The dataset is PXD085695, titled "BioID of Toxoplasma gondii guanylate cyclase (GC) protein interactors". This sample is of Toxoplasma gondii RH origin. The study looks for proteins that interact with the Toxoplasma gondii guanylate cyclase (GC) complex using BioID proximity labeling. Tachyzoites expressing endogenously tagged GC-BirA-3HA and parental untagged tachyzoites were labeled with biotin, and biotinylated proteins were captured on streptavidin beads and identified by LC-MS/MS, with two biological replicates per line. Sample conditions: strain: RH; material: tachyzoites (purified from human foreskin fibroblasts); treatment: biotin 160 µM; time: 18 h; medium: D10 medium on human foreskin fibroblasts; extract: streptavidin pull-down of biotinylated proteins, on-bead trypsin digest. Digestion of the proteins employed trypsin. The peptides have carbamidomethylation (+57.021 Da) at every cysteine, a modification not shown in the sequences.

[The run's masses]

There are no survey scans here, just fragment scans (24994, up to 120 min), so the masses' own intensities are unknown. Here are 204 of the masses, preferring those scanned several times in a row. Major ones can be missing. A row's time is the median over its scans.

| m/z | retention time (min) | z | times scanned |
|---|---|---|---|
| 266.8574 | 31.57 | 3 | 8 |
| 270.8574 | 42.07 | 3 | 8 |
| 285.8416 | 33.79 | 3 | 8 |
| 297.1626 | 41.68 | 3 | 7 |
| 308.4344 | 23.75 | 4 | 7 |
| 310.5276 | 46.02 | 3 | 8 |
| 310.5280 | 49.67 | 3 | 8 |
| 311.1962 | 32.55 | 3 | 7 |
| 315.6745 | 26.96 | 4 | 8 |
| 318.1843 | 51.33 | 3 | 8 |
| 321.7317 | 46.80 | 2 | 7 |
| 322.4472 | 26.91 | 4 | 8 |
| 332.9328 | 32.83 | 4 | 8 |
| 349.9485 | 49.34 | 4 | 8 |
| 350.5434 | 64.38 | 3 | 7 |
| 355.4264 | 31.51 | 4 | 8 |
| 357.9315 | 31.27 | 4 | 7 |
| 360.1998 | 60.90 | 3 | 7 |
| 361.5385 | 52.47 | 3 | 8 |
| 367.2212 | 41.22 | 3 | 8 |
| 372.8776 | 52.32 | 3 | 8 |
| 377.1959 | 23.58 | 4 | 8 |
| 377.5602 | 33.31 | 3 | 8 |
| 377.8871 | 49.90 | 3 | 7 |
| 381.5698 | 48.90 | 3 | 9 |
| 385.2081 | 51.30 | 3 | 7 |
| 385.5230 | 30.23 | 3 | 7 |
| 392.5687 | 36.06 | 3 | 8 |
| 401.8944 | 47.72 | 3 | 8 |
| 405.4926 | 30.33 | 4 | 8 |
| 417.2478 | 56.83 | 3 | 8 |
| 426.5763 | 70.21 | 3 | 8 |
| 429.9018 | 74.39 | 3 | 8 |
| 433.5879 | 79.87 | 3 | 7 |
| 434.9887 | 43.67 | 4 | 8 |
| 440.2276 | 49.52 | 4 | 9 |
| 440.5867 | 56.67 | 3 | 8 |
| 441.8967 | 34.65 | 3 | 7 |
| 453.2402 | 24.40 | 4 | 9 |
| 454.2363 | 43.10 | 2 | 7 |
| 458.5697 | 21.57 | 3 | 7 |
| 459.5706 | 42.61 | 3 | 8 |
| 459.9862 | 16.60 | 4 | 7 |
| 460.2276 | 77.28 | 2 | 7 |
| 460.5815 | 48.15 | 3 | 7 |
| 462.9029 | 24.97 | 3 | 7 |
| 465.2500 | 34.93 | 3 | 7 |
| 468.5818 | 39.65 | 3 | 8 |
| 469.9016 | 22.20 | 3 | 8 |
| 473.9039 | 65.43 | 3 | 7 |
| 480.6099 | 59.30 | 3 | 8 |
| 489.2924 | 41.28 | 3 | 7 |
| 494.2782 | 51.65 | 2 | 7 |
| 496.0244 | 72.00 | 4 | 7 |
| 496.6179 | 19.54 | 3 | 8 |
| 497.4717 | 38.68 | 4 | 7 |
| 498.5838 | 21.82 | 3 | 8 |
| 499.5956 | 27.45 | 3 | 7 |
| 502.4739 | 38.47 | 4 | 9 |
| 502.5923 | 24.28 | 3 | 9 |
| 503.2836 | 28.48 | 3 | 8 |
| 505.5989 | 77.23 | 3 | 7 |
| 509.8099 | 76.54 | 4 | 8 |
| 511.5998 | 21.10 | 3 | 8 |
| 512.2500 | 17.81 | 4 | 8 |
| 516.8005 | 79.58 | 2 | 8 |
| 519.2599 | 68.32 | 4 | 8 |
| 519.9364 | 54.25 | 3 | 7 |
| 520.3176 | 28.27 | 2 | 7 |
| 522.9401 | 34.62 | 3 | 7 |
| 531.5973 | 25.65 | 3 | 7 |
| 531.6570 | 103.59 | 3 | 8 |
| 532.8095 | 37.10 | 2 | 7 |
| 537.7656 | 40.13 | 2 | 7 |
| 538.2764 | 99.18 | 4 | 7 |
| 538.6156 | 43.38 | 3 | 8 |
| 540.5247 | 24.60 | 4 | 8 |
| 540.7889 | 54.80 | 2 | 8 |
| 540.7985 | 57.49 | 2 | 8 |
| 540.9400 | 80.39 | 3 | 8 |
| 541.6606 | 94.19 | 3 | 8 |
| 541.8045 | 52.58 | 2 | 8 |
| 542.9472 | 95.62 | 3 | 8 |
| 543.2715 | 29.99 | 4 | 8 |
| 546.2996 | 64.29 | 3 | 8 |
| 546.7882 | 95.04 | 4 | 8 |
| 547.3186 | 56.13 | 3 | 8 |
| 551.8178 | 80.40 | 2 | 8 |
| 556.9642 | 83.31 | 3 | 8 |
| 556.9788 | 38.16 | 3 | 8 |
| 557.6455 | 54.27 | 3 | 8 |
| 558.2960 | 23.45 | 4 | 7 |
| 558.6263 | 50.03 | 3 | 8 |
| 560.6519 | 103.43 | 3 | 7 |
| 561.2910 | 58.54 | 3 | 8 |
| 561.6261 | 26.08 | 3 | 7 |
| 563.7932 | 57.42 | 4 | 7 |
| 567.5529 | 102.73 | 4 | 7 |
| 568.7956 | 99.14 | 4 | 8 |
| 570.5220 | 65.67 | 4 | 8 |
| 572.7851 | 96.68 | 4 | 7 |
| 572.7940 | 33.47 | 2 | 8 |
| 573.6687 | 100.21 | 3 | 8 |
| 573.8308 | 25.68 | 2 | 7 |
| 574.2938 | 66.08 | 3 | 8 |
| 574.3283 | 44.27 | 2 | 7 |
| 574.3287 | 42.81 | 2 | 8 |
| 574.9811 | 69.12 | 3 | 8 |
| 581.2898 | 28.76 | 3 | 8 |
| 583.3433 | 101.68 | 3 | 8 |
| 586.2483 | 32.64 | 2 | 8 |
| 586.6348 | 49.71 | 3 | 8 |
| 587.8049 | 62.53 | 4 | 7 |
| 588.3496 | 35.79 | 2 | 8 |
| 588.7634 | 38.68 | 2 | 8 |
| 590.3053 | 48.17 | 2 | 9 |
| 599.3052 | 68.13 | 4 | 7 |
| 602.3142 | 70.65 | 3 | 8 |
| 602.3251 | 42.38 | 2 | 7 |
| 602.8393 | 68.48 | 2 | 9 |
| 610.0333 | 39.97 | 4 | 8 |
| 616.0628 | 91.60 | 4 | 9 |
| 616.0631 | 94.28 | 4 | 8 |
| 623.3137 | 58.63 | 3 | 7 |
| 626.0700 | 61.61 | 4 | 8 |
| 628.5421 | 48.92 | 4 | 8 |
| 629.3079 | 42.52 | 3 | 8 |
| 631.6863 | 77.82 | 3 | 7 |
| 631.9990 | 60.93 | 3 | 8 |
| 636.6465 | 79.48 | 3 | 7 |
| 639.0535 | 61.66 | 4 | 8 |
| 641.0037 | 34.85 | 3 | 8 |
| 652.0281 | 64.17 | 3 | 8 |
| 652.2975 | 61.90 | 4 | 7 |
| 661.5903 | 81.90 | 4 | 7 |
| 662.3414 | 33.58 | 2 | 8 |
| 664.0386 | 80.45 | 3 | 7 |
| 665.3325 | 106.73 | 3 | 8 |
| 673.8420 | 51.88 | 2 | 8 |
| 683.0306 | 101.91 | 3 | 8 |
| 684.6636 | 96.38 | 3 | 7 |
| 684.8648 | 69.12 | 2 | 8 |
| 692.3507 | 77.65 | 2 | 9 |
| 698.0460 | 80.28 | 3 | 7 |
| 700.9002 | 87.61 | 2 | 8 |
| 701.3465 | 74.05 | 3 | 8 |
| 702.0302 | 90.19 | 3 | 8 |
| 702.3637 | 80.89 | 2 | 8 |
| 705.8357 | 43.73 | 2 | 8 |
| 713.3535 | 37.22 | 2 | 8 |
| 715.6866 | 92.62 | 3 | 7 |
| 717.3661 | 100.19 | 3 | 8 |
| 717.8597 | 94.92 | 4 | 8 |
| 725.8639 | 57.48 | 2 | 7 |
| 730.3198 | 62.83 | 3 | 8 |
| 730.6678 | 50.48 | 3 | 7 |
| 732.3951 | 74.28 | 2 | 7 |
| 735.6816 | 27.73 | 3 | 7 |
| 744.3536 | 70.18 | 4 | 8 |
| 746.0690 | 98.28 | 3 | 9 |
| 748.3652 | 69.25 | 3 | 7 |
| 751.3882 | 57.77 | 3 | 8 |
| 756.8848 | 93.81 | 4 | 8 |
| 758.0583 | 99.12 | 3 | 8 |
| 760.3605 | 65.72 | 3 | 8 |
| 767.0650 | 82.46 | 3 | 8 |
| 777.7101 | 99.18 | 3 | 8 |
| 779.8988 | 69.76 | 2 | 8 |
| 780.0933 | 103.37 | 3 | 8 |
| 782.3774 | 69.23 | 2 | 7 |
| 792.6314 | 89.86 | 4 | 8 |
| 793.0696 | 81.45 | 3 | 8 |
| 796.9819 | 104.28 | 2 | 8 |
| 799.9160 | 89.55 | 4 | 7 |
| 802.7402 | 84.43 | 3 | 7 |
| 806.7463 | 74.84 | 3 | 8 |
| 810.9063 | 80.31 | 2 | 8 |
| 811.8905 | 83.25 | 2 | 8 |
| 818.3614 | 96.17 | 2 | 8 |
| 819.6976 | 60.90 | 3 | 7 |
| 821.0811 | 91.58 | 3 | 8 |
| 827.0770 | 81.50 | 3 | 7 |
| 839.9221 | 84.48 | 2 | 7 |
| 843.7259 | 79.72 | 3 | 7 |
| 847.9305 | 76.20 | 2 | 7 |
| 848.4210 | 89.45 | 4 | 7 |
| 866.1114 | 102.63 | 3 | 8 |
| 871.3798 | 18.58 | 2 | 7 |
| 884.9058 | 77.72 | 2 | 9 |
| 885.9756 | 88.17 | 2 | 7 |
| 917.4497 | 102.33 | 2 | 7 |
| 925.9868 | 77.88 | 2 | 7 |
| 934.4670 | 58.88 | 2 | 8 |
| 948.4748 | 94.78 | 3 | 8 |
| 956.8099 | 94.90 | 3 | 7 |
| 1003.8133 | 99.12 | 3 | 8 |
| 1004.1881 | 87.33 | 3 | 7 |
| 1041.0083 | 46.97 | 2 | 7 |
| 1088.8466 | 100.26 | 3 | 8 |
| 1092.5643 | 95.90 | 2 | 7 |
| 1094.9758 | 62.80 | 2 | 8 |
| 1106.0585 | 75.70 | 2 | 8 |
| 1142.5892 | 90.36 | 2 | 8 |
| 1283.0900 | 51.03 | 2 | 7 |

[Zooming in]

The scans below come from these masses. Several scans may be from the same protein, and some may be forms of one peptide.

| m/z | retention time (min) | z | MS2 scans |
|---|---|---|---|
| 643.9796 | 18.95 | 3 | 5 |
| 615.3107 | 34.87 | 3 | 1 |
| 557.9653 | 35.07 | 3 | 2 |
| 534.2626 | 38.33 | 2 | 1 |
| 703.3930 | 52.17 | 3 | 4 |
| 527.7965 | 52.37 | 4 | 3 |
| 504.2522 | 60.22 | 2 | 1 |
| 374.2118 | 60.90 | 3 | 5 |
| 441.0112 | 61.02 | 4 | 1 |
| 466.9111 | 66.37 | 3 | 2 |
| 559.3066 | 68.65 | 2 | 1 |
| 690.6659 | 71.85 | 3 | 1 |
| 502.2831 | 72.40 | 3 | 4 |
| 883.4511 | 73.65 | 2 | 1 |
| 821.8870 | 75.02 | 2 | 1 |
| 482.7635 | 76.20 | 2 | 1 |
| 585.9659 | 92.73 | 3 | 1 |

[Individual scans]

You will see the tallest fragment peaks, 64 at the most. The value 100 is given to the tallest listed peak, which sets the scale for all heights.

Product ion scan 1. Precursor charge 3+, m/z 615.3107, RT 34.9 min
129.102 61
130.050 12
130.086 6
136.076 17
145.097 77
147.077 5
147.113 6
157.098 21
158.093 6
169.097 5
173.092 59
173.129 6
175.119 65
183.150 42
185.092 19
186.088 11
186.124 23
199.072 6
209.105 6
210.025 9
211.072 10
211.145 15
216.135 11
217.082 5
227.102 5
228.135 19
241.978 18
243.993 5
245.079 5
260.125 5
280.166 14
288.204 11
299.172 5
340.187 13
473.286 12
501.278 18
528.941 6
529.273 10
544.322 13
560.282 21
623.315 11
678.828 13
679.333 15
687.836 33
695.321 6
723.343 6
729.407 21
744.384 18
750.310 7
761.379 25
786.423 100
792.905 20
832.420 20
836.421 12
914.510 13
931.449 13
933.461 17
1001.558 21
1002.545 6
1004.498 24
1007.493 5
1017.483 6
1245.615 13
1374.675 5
What each peak is: [(145.097, "a2"), (157.098, "SP-CO internal"), (158.093, "y1-NH3"), (173.092, "b2"), (175.119, "y1"), (183.150, "PL-CO internal"), (185.092, "SP internal"), (186.088, "GQ internal"), (186.124, "KG internal"), (199.072, "ES-H2O internal"), (211.145, "PL internal"), (216.135, "SK internal"), (217.082, "ES internal"), (245.079, "ED internal"), (260.125, "b3"), (288.204, "y2"), (299.172, "NAL internal"), (340.187, "PLE internal"), (473.286, "y4"), (501.278, "y10^2+"), (528.941, "y15^3+"), (529.273, "y15^3+ iso1"), (544.322, "y5"), (623.315, "y12^2+"), (678.828, "y13-H2O^2+"), (679.333, "y13-H2O^2+ iso1"), (687.836, "y13^2+"), (729.407, "y7"), (744.384, "y14^2+"), (786.423, "y8"), (792.905, "y15^2+"), (836.421, "y16^2+"), (914.510, "y9"), (1001.558, "y10"), (1245.615, "y12"), (1374.675, "y13")]
Peptide: TASPLEDESKGGQANALR 0.99
Protein: Nucleoporin autopeptidase (BN1205_074610, B6KBH4)

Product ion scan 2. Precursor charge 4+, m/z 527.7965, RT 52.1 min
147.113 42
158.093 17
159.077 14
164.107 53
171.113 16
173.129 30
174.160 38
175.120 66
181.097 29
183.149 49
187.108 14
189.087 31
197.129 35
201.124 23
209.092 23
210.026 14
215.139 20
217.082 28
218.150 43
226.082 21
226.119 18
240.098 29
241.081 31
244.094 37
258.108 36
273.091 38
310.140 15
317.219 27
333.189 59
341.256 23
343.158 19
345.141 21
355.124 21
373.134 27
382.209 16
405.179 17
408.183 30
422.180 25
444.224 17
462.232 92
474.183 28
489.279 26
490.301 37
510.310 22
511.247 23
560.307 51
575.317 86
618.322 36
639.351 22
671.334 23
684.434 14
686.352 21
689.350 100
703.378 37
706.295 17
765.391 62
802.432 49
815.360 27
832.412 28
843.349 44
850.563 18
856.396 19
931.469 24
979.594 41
What each peak is: [(147.113, "y1"), (201.124, "y2-NH3"), (218.150, "y2"), (317.219, "y3"), (341.256, "b3"), (355.124, "ENE-H2O internal"), (373.134, "ENE internal"), (382.209, "PQGV internal"), (490.301, "b9^2+"), (560.307, "y5"), (671.334, "y6-H2O"), (689.350, "y6"), (802.432, "y7"), (931.469, "y8"), (979.594, "b9")]
Peptide: KIVKPQGVEPTEIENEVAK 0.99
Protein: 40S ribosomal protein S7 (BN1205_092410, B9PNL1)
Another precursor seems to contribute: SEQEFQEQLESAR, 3+, precursor 527.58. Ions: y1 175.120, b2 217.082, y3 333.189, b3 345.141, y4 462.232, b4 474.183, y5 575.317, y6 703.378

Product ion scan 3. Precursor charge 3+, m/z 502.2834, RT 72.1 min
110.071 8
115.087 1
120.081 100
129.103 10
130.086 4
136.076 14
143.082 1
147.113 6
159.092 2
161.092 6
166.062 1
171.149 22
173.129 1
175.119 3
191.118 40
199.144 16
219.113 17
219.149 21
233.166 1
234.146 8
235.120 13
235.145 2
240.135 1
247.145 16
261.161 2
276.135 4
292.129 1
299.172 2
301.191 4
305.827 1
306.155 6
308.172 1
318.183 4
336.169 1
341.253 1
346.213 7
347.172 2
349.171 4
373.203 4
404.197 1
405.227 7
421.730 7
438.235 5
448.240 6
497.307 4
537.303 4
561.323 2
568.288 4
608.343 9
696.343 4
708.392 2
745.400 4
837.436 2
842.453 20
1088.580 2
What each peak is: [(110.071, "immonium H"), (120.081, "immonium F"), (129.103, "y1-H2O"), (130.086, "y1-NH3"), (136.076, "immonium Y"), (147.113, "y1"), (171.149, "VV-CO internal"), (191.118, "a2"), (199.144, "VV internal"), (219.113, "b2"), (219.149, "FV-CO internal"), (235.120, "PH internal"), (247.145, "FV internal"), (292.129, "YQ internal"), (306.155, "PHA internal"), (308.172, "HAV internal"), (318.183, "b3"), (346.213, "FVV internal"), (373.203, "y6^2+"), (405.227, "VPHA internal"), (421.730, "y7^2+"), (438.235, "y3"), (537.303, "y4"), (568.288, "PHAVY internal"), (608.343, "y5"), (696.343, "PHAVYQ internal"), (745.400, "y6"), (842.453, "y7")]
Peptide: AFVVFVPHAVYQK 0.99
Protein: 40S ribosomal protein S7 (BN1205_092410, B9PNL1)

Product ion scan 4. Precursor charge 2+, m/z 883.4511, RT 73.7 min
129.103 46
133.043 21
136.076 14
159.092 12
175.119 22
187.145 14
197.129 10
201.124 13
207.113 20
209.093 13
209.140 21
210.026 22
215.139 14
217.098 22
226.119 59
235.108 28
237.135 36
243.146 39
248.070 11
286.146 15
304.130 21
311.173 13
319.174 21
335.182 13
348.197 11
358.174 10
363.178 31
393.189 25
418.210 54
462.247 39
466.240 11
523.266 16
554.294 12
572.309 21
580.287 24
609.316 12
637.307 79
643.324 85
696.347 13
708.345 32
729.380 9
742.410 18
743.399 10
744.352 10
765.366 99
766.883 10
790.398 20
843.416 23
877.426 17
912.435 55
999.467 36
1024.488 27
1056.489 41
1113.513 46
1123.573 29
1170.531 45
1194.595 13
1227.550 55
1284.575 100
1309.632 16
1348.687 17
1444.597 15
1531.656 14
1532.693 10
What each peak is: [(136.076, "immonium Y"), (187.145, "a2"), (197.129, "b2-H2O"), (215.139, "b2"), (311.173, "b3-H2O"), (358.174, "NKD internal"), (363.178, "PQH internal"), (418.210, "y3"), (462.247, "PQHV internal"), (554.294, "b5-H2O"), (572.309, "b5"), (643.324, "y5"), (742.410, "b7"), (790.398, "y6"), (877.426, "y7"), (1024.488, "y8"), (1123.573, "b10"), (1194.595, "y10"), (1309.632, "y11"), (1348.687, "b12")]
Peptide: LTNKDAVFSFPQHVY 0.99
Protein: 40S ribosomal protein S7 (BN1205_092410, B9PNL1)
Another precursor seems to contribute: FSSCGGGGGSFGAGGGFGSR, 2+, precursor 883.37. Ions: y1 175.119, b2 235.108, y3 319.174, y4 466.240, y5 523.266, y6 580.287, y7 637.307, y8 708.345, y9 765.366, y10 912.435, y11 999.467, y12 1056.489, y13 1113.513, y14 1170.531, y15 1227.550, y16 1284.575

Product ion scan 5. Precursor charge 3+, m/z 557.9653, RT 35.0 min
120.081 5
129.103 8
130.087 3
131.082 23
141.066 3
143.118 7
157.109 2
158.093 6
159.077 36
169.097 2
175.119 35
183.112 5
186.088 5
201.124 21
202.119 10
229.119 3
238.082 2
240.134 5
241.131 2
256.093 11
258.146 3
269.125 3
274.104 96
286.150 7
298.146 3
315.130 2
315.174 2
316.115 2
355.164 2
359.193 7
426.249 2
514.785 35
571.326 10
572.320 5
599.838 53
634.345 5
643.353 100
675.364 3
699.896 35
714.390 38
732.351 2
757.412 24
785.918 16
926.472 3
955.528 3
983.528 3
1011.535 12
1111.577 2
What each peak is: [(131.082, "a2"), (141.066, "b2-H2O"), (157.109, "y1-H2O"), (158.093, "y1-NH3"), (159.077, "b2"), (175.119, "y1"), (183.112, "LS-H2O internal"), (201.124, "LS internal"), (229.119, "DL internal"), (240.134, "LSG-H2O internal"), (256.093, "b3-H2O"), (258.146, "LSG internal"), (274.104, "b3"), (286.150, "y2-NH3"), (514.785, "y10^2+"), (571.326, "y11^2+"), (599.838, "y12^2+"), (634.345, "y13-H2O^2+"), (643.353, "y13^2+"), (699.896, "y14^2+"), (714.390, "y7"), (757.412, "y15^2+"), (785.918, "y16^2+"), (1011.535, "y10-NH3")]
Peptide: TGDLSGIGTRPGSAVQR 0.99
Protein: Uncharacterized protein (BN1205_106920, B9QM74)

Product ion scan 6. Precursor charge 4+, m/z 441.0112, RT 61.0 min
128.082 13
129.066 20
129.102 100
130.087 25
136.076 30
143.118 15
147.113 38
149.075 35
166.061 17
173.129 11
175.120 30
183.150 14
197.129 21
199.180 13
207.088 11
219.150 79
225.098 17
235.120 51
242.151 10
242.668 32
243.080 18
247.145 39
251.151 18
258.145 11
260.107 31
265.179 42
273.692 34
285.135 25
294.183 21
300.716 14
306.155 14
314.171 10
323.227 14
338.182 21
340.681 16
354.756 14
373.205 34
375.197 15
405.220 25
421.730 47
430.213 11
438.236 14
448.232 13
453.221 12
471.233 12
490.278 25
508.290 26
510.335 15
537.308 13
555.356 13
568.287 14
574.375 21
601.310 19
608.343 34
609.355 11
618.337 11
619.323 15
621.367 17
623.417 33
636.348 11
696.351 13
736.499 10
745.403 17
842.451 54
Compared with scan 3, this peptide measures about 256.19 Da heavier. Shared peaks include that scan's y1, y3, y4, y5, y6, y6^2+, y7 and y7^2+. Moved by the same mass: scan 3's b3 to 574.375 (b5 here).
What each peak is: [(129.102, "b2^2+"), (130.087, "y1-NH3"), (136.076, "immonium Y"), (147.113, "y1"), (258.145, "y2-NH3"), (306.155, "PHA internal"), (373.205, "y6^2+"), (421.730, "y7^2+"), (438.236, "y3"), (471.233, "HAVY internal"), (537.308, "y4"), (568.287, "PHAVY internal"), (574.375, "b5"), (608.343, "y5"), (696.351, "PHAVYQ internal"), (745.403, "y6"), (842.451, "y7")]
Peptide: KKAFVVFVPHAVYQK 0.99
Protein: 40S ribosomal protein S7 (BN1205_092410, B9PNL1)

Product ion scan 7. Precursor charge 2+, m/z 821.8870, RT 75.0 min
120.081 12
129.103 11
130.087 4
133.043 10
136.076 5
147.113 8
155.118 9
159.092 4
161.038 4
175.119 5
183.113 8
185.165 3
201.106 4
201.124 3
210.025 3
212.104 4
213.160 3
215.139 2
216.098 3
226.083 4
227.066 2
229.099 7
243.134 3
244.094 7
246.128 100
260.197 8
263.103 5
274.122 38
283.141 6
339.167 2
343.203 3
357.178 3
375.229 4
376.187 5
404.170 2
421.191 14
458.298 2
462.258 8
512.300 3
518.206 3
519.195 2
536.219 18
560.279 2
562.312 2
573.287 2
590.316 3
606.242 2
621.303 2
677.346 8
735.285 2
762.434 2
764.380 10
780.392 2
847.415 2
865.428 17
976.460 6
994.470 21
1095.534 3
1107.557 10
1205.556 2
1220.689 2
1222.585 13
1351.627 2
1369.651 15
What each peak is: [(120.081, "immonium F"), (129.103, "y1-H2O"), (130.087, "y1-NH3"), (133.043, "a1"), (147.113, "y1"), (215.139, "IE-CO internal"), (216.098, "SQ internal"), (243.134, "IE internal"), (246.128, "a2"), (260.197, "y2"), (263.103, "FD internal"), (274.122, "b2"), (375.229, "y3"), (376.187, "LFD internal"), (421.191, "b3"), (462.258, "y4"), (518.206, "b4-H2O"), (536.219, "b4"), (573.287, "y5-NH3"), (590.316, "y5"), (677.346, "y6"), (764.380, "y7"), (847.415, "y8-H2O"), (865.428, "y8"), (976.460, "y9-H2O"), (994.470, "y9"), (1107.557, "y10"), (1205.556, "y11-NH3"), (1222.585, "y11"), (1369.651, "y12")]
Peptide: CLFDIETSSQSDLK 0.99
Protein: 40S ribosomal protein S7 (BN1205_092410, B9PNL1)

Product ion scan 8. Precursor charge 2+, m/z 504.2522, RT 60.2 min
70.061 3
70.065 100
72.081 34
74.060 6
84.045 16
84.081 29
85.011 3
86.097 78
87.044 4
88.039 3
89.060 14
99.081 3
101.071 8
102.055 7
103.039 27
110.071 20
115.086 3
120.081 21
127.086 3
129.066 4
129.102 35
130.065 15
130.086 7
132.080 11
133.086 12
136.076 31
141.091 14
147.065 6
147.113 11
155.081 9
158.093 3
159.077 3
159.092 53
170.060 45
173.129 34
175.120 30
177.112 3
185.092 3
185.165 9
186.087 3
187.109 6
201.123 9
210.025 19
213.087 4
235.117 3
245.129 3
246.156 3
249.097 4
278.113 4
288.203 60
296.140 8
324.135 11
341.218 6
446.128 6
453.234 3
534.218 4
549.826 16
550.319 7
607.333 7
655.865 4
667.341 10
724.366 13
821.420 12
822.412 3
What each peak is: [(70.065, "immonium P"), (74.060, "immonium T"), (86.097, "immonium L/I"), (88.039, "immonium D"), (127.086, "PG-CO internal"), (136.076, "immonium Y"), (155.081, "PG internal"), (158.093, "y1-NH3"), (159.092, "immonium W"), (175.120, "y1"), (288.203, "y2"), (534.218, "PGYTD internal"), (667.341, "y5"), (724.366, "y6"), (821.420, "y7")]
Peptide: WPGYTDLR 0.98
Protein: Nucleoporin autopeptidase (BN1205_074610, B6KBH4)

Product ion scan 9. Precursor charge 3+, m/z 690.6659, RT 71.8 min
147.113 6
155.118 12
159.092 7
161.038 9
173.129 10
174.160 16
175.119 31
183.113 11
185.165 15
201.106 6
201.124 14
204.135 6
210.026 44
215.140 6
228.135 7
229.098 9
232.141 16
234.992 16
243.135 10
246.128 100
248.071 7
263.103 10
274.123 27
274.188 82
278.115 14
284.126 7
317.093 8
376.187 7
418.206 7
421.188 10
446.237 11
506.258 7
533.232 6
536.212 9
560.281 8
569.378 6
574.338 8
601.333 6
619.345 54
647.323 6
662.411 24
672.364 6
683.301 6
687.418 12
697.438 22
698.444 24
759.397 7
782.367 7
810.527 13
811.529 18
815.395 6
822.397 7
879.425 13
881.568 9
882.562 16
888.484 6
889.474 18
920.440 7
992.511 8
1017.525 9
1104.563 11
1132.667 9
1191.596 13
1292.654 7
Relative to scan 7, this peptide measures about 427.22 Da heavier. The peaks in common include scan 7's b2, b3 and b4. Shifted by that mass: scan 7's y1 to 574.338 (y5 here), y2 to 687.418 (y6 here), y4 to 889.474 (y8 here), y5 to 1017.525 (y9 here), y6 to 1104.563 (y10 here).
What each peak is: [(175.119, "y1"), (246.128, "a2"), (274.123, "b2"), (274.188, "y2"), (376.187, "LFD internal"), (421.188, "b3"), (446.237, "y4"), (536.212, "b4"), (574.338, "y5"), (687.418, "y6"), (889.474, "y8"), (1017.525, "y9"), (1104.563, "y10"), (1191.596, "y11"), (1292.654, "y12")]
Peptide: CLFDIETSSQSDLKGDVR 0.99
Protein: 40S ribosomal protein S7 (BN1205_092410, B9PNL1)

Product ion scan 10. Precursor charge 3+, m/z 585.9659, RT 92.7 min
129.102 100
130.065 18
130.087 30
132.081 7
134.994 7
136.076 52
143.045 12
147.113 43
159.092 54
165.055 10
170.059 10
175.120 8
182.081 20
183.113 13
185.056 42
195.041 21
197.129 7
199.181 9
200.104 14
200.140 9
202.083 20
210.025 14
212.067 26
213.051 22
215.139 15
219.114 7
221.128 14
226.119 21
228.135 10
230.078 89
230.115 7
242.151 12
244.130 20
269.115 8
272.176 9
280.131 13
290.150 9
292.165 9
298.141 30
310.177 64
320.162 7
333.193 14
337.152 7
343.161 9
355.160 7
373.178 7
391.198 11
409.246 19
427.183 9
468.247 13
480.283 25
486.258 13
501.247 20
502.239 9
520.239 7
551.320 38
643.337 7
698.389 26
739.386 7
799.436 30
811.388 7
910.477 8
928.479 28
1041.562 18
What each peak is: [(129.102, "y1-H2O"), (130.087, "y1-NH3"), (136.076, "immonium Y"), (147.113, "y1"), (200.140, "NI-CO internal"), (202.083, "a2"), (212.067, "b2-H2O"), (213.051, "b2-NH3"), (219.114, "FA internal"), (228.135, "NI internal"), (230.078, "b2"), (242.151, "AAV internal"), (244.130, "DK internal"), (290.150, "FAA internal"), (292.165, "y2-H2O"), (310.177, "y2"), (320.162, "TFA internal"), (343.161, "b3"), (391.198, "TFAA internal"), (409.246, "y3"), (480.283, "y4"), (486.258, "IEDK internal"), (551.320, "y5"), (698.389, "y6"), (799.436, "y7"), (811.388, "b7-NH3"), (910.477, "y8-H2O"), (928.479, "y8"), (1041.562, "y9")]
Peptide: DNIEDKLETFAAVYK 0.99
Protein: 40S ribosomal protein S7 (BN1205_092410, B9PNL1)

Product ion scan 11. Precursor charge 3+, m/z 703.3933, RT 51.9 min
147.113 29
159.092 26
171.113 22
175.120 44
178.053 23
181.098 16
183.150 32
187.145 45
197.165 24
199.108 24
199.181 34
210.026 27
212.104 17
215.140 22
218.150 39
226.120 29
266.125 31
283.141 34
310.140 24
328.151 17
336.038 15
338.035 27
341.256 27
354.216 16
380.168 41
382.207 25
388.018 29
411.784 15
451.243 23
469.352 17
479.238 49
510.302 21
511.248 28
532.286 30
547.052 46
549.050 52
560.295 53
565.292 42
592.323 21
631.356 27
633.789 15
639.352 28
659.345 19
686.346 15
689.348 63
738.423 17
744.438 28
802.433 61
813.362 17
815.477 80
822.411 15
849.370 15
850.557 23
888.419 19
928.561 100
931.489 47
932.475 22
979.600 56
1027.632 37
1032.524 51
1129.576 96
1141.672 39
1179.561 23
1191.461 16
The same neutral mass as scan 2, in a different charge state and at about the same time. Shared peaks include that scan's b3, b9, y1, y2, y6 and y7.
What each peak is: [(147.113, "y1"), (218.150, "y2"), (283.141, "PQG internal"), (310.140, "EPT-H2O internal"), (328.151, "EPT internal"), (341.256, "b3"), (354.216, "KPQ internal"), (382.207, "PQGV internal"), (469.352, "b4"), (565.292, "y10^2+"), (689.348, "y6"), (802.433, "y7"), (850.557, "b8"), (979.600, "b9"), (1032.524, "y9"), (1129.576, "y10")]
Peptide: KIVKPQGVEPTEIENEVAK 0.99
Protein: 40S ribosomal protein S7 (BN1205_092410, B9PNL1)

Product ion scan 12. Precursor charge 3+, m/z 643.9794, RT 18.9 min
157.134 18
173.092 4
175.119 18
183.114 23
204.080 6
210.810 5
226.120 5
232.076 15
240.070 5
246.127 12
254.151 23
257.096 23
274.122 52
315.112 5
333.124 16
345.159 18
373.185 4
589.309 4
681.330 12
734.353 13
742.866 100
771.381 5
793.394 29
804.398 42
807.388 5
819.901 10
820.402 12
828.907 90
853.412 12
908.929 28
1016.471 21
What each peak is: [(173.092, "AT internal"), (175.119, "y1"), (204.080, "CA-CO internal"), (226.120, "PQ internal"), (232.076, "CA internal"), (246.127, "a2"), (274.122, "b2"), (315.112, "CAT-H2O internal"), (333.124, "CAT internal"), (345.159, "b3"), (373.185, "y3-NH3"), (589.309, "y5"), (681.330, "PQSRPD internal"), (734.353, "y13-NH3^2+"), (742.866, "y13^2+"), (793.394, "y14^2+"), (804.398, "y7"), (819.901, "y15-H2O^2+"), (820.402, "y15-NH3^2+"), (828.907, "y15^2+"), (908.929, "y16^2+"), (1016.471, "y9")]
Peptide: LCATPQSRPDTNAQSQR 0.99
Protein: Uncharacterized protein (BN1205_106920, B9QM74)

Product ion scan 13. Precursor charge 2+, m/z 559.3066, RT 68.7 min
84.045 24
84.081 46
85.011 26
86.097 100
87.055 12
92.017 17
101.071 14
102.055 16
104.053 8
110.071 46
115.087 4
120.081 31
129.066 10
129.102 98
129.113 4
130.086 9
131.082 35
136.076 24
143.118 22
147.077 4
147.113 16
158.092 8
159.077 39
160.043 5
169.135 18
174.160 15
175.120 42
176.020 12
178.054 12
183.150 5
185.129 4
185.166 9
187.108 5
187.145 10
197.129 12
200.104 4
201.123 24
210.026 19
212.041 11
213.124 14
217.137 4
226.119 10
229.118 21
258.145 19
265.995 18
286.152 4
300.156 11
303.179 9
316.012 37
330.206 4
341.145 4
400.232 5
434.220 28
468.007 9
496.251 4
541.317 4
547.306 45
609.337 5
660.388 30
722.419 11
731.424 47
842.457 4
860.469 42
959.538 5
What each peak is: [(84.045, "immonium E-H2O"), (86.097, "immonium L/I"), (101.071, "immonium Q"), (102.055, "immonium E"), (104.053, "immonium M"), (129.113, "immonium R"), (131.082, "a2"), (158.092, "y1-NH3"), (159.077, "b2"), (175.120, "y1"), (258.145, "b3"), (286.152, "y2-NH3"), (300.156, "AVE internal"), (303.179, "y2"), (434.220, "y3"), (547.306, "y4"), (660.388, "y5"), (731.424, "y6"), (842.457, "y7-H2O"), (860.469, "y7"), (959.538, "y8")]
Peptide: SAVEALLMQR 0.99
Protein: Nucleoporin autopeptidase (BN1205_074610, B6KBH4)

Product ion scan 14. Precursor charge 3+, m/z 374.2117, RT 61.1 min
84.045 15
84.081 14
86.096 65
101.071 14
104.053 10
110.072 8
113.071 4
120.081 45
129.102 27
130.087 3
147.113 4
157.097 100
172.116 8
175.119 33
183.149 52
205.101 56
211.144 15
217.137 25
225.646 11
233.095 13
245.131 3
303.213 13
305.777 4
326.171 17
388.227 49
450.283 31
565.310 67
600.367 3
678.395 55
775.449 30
What each peak is: [(84.081, "immonium K-NH3"), (86.096, "immonium L/I"), (104.053, "immonium M"), (120.081, "immonium F"), (175.119, "y1"), (183.149, "LP-CO internal"), (205.101, "a2"), (211.144, "LP internal"), (217.137, "ML-CO internal"), (225.646, "y3^2+"), (233.095, "b2"), (245.131, "ML internal"), (303.213, "y2"), (326.171, "PLD internal"), (388.227, "y6^2+"), (450.283, "y3"), (565.310, "y4"), (678.395, "y5"), (775.449, "y6")]
Peptide: TMLPLDFKR 0.99
Protein: 40S ribosomal protein S7 (BN1205_092410, B9PNL1)

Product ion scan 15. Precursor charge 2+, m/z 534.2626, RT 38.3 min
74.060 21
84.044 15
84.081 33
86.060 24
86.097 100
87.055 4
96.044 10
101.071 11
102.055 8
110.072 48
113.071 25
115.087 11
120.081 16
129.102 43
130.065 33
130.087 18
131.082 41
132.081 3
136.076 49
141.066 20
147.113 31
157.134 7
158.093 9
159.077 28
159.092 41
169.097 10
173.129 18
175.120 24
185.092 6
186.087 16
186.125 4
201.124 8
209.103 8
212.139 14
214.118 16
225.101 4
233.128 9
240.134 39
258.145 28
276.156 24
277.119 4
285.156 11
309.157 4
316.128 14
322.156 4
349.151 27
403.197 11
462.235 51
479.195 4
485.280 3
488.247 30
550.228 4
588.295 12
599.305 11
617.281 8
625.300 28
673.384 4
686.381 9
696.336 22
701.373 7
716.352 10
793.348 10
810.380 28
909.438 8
What each peak is: [(74.060, "immonium T"), (84.044, "immonium E-H2O"), (84.081, "immonium K-NH3"), (87.055, "immonium N"), (102.055, "immonium E"), (129.102, "y1-H2O"), (130.087, "y1-NH3"), (131.082, "a2"), (136.076, "immonium Y"), (141.066, "b2-H2O"), (147.113, "y1"), (159.077, "b2"), (159.092, "immonium W"), (240.134, "b3-H2O"), (258.145, "b3"), (276.156, "y2"), (285.156, "VNA internal"), (349.151, "NAY internal"), (462.235, "y3"), (479.195, "YWE internal"), (550.228, "AYWE internal"), (625.300, "y4"), (696.336, "y5"), (793.348, "y6-NH3"), (810.380, "y6")]
Peptide: GTVNAYWEK 0.99
Protein: Uncharacterized protein (BN1205_106920, B9QM74)

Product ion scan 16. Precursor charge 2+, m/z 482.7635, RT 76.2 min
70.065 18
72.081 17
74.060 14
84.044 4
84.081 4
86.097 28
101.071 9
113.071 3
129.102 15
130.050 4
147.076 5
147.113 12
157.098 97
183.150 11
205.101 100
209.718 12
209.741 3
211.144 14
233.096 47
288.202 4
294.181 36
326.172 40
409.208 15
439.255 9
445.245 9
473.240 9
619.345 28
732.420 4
Against scan 14, this peptide measures about 156.10 Da lighter. Recurring here: scan 14's b2. Shifted by that mass: that scan's y2 to 147.113 (y1 here), y3 to 294.181 (y2 here), y4 to 409.208 (y3 here), y6 to 619.345 (y5 here).
What each peak is: [(70.065, "immonium P"), (74.060, "a1"), (84.081, "immonium K-NH3"), (86.097, "immonium L/I"), (129.102, "y1-H2O"), (147.113, "y1"), (183.150, "LP-CO internal"), (205.101, "a2"), (211.144, "LP internal"), (233.096, "b2"), (294.181, "y2"), (326.172, "PLD internal"), (409.208, "y3"), (439.255, "LPLD internal"), (473.240, "PLDF internal"), (619.345, "y5")]
Peptide: TMLPLDFK 0.99
Protein: 40S ribosomal protein S7 (BN1205_092410, B9PNL1)

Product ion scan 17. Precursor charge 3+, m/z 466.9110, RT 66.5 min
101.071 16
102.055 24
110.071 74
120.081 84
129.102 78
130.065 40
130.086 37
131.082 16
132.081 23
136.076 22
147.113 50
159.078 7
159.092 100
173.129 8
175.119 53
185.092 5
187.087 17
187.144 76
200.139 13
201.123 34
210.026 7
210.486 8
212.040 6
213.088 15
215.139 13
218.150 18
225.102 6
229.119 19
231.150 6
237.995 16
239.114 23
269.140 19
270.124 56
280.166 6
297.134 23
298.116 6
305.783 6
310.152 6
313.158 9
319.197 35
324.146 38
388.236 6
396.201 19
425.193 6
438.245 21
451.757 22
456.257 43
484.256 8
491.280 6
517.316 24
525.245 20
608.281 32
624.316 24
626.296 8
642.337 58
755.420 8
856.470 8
What each peak is: [(101.071, "a1"), (102.055, "immonium E"), (110.071, "immonium H"), (129.102, "y1-H2O"), (130.086, "y1-NH3"), (147.113, "y1"), (159.092, "immonium W"), (187.144, "TI-CO internal"), (200.139, "y2-H2O"), (201.123, "y2-NH3"), (215.139, "TI internal"), (218.150, "y2"), (229.119, "VE internal"), (239.114, "HT internal"), (297.134, "b2-H2O"), (298.116, "b2-NH3"), (310.152, "HTA internal"), (313.158, "y5-NH3^2+"), (319.197, "y3"), (324.146, "WH internal"), (396.201, "b3-H2O"), (425.193, "WHT internal"), (438.245, "y4-H2O"), (456.257, "y4"), (484.256, "y8-H2O^2+"), (525.245, "b4-H2O"), (626.296, "b5-H2O"), (642.337, "y5"), (755.420, "y6"), (856.470, "y7")]
Peptide: QWVETIWHTAK 0.99
Protein: Uncharacterized protein (BN1205_106920, B9QM74)

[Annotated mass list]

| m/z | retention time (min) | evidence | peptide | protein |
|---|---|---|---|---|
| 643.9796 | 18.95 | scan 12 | LCATPQSRPDTNAQSQR | Uncharacterized protein (B9QM74) |
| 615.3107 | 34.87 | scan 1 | TASPLEDESKGGQANALR | Nucleoporin autopeptidase (B6KBH4) |
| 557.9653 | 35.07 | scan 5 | TGDLSGIGTRPGSAVQR | Uncharacterized protein (B9QM74) |
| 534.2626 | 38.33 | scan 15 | GTVNAYWEK | Uncharacterized protein (B9QM74) |
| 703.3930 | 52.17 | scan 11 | KIVKPQGVEPTEIENEVAK | 40S ribosomal protein S7 (B9PNL1) |
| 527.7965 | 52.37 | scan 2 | KIVKPQGVEPTEIENEVAK | 40S ribosomal protein S7 (B9PNL1) |
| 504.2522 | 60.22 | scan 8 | WPGYTDLR | Nucleoporin autopeptidase (B6KBH4) |
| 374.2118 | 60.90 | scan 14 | TMLPLDFKR | 40S ribosomal protein S7 (B9PNL1) |
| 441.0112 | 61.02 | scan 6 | KKAFVVFVPHAVYQK | 40S ribosomal protein S7 (B9PNL1) |
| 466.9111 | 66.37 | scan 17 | QWVETIWHTAK | Uncharacterized protein (B9QM74) |
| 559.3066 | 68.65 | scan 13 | SAVEALLMQR | Nucleoporin autopeptidase (B6KBH4) |
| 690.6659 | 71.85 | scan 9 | CLFDIETSSQSDLKGDVR | 40S ribosomal protein S7 (B9PNL1) |
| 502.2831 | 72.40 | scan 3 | AFVVFVPHAVYQK | 40S ribosomal protein S7 (B9PNL1) |
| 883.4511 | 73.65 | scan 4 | LTNKDAVFSFPQHVY | 40S ribosomal protein S7 (B9PNL1) |
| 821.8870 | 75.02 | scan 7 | CLFDIETSSQSDLK | 40S ribosomal protein S7 (B9PNL1) |
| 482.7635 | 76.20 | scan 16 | TMLPLDFK | 40S ribosomal protein S7 (B9PNL1) |
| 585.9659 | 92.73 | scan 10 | DNIEDKLETFAAVYK | 40S ribosomal protein S7 (B9PNL1) |

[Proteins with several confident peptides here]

- Scans 1, 8 and 13: 3 peptides of Nucleoporin autopeptidase (BN1205_074610, B6KBH4). These scans cover residues 885-902, 923-932 and 1156-1163 of its 2894 residues.
- Scans 2, 3, 4, 6, 7, 9, 10, 11, 14 and 16: 9 peptides of 40S ribosomal protein S7 (BN1205_092410, B9PNL1). These scans cover residues 7-43, 60-74, 102-110, 166-180 and 182-196 of its 196 residues.
- Scans 5, 12, 15 and 17: 4 peptides of Uncharacterized protein (BN1205_106920, B9QM74). These scans cover residues 65-90, 342-352 and 387-403 of its 418 residues.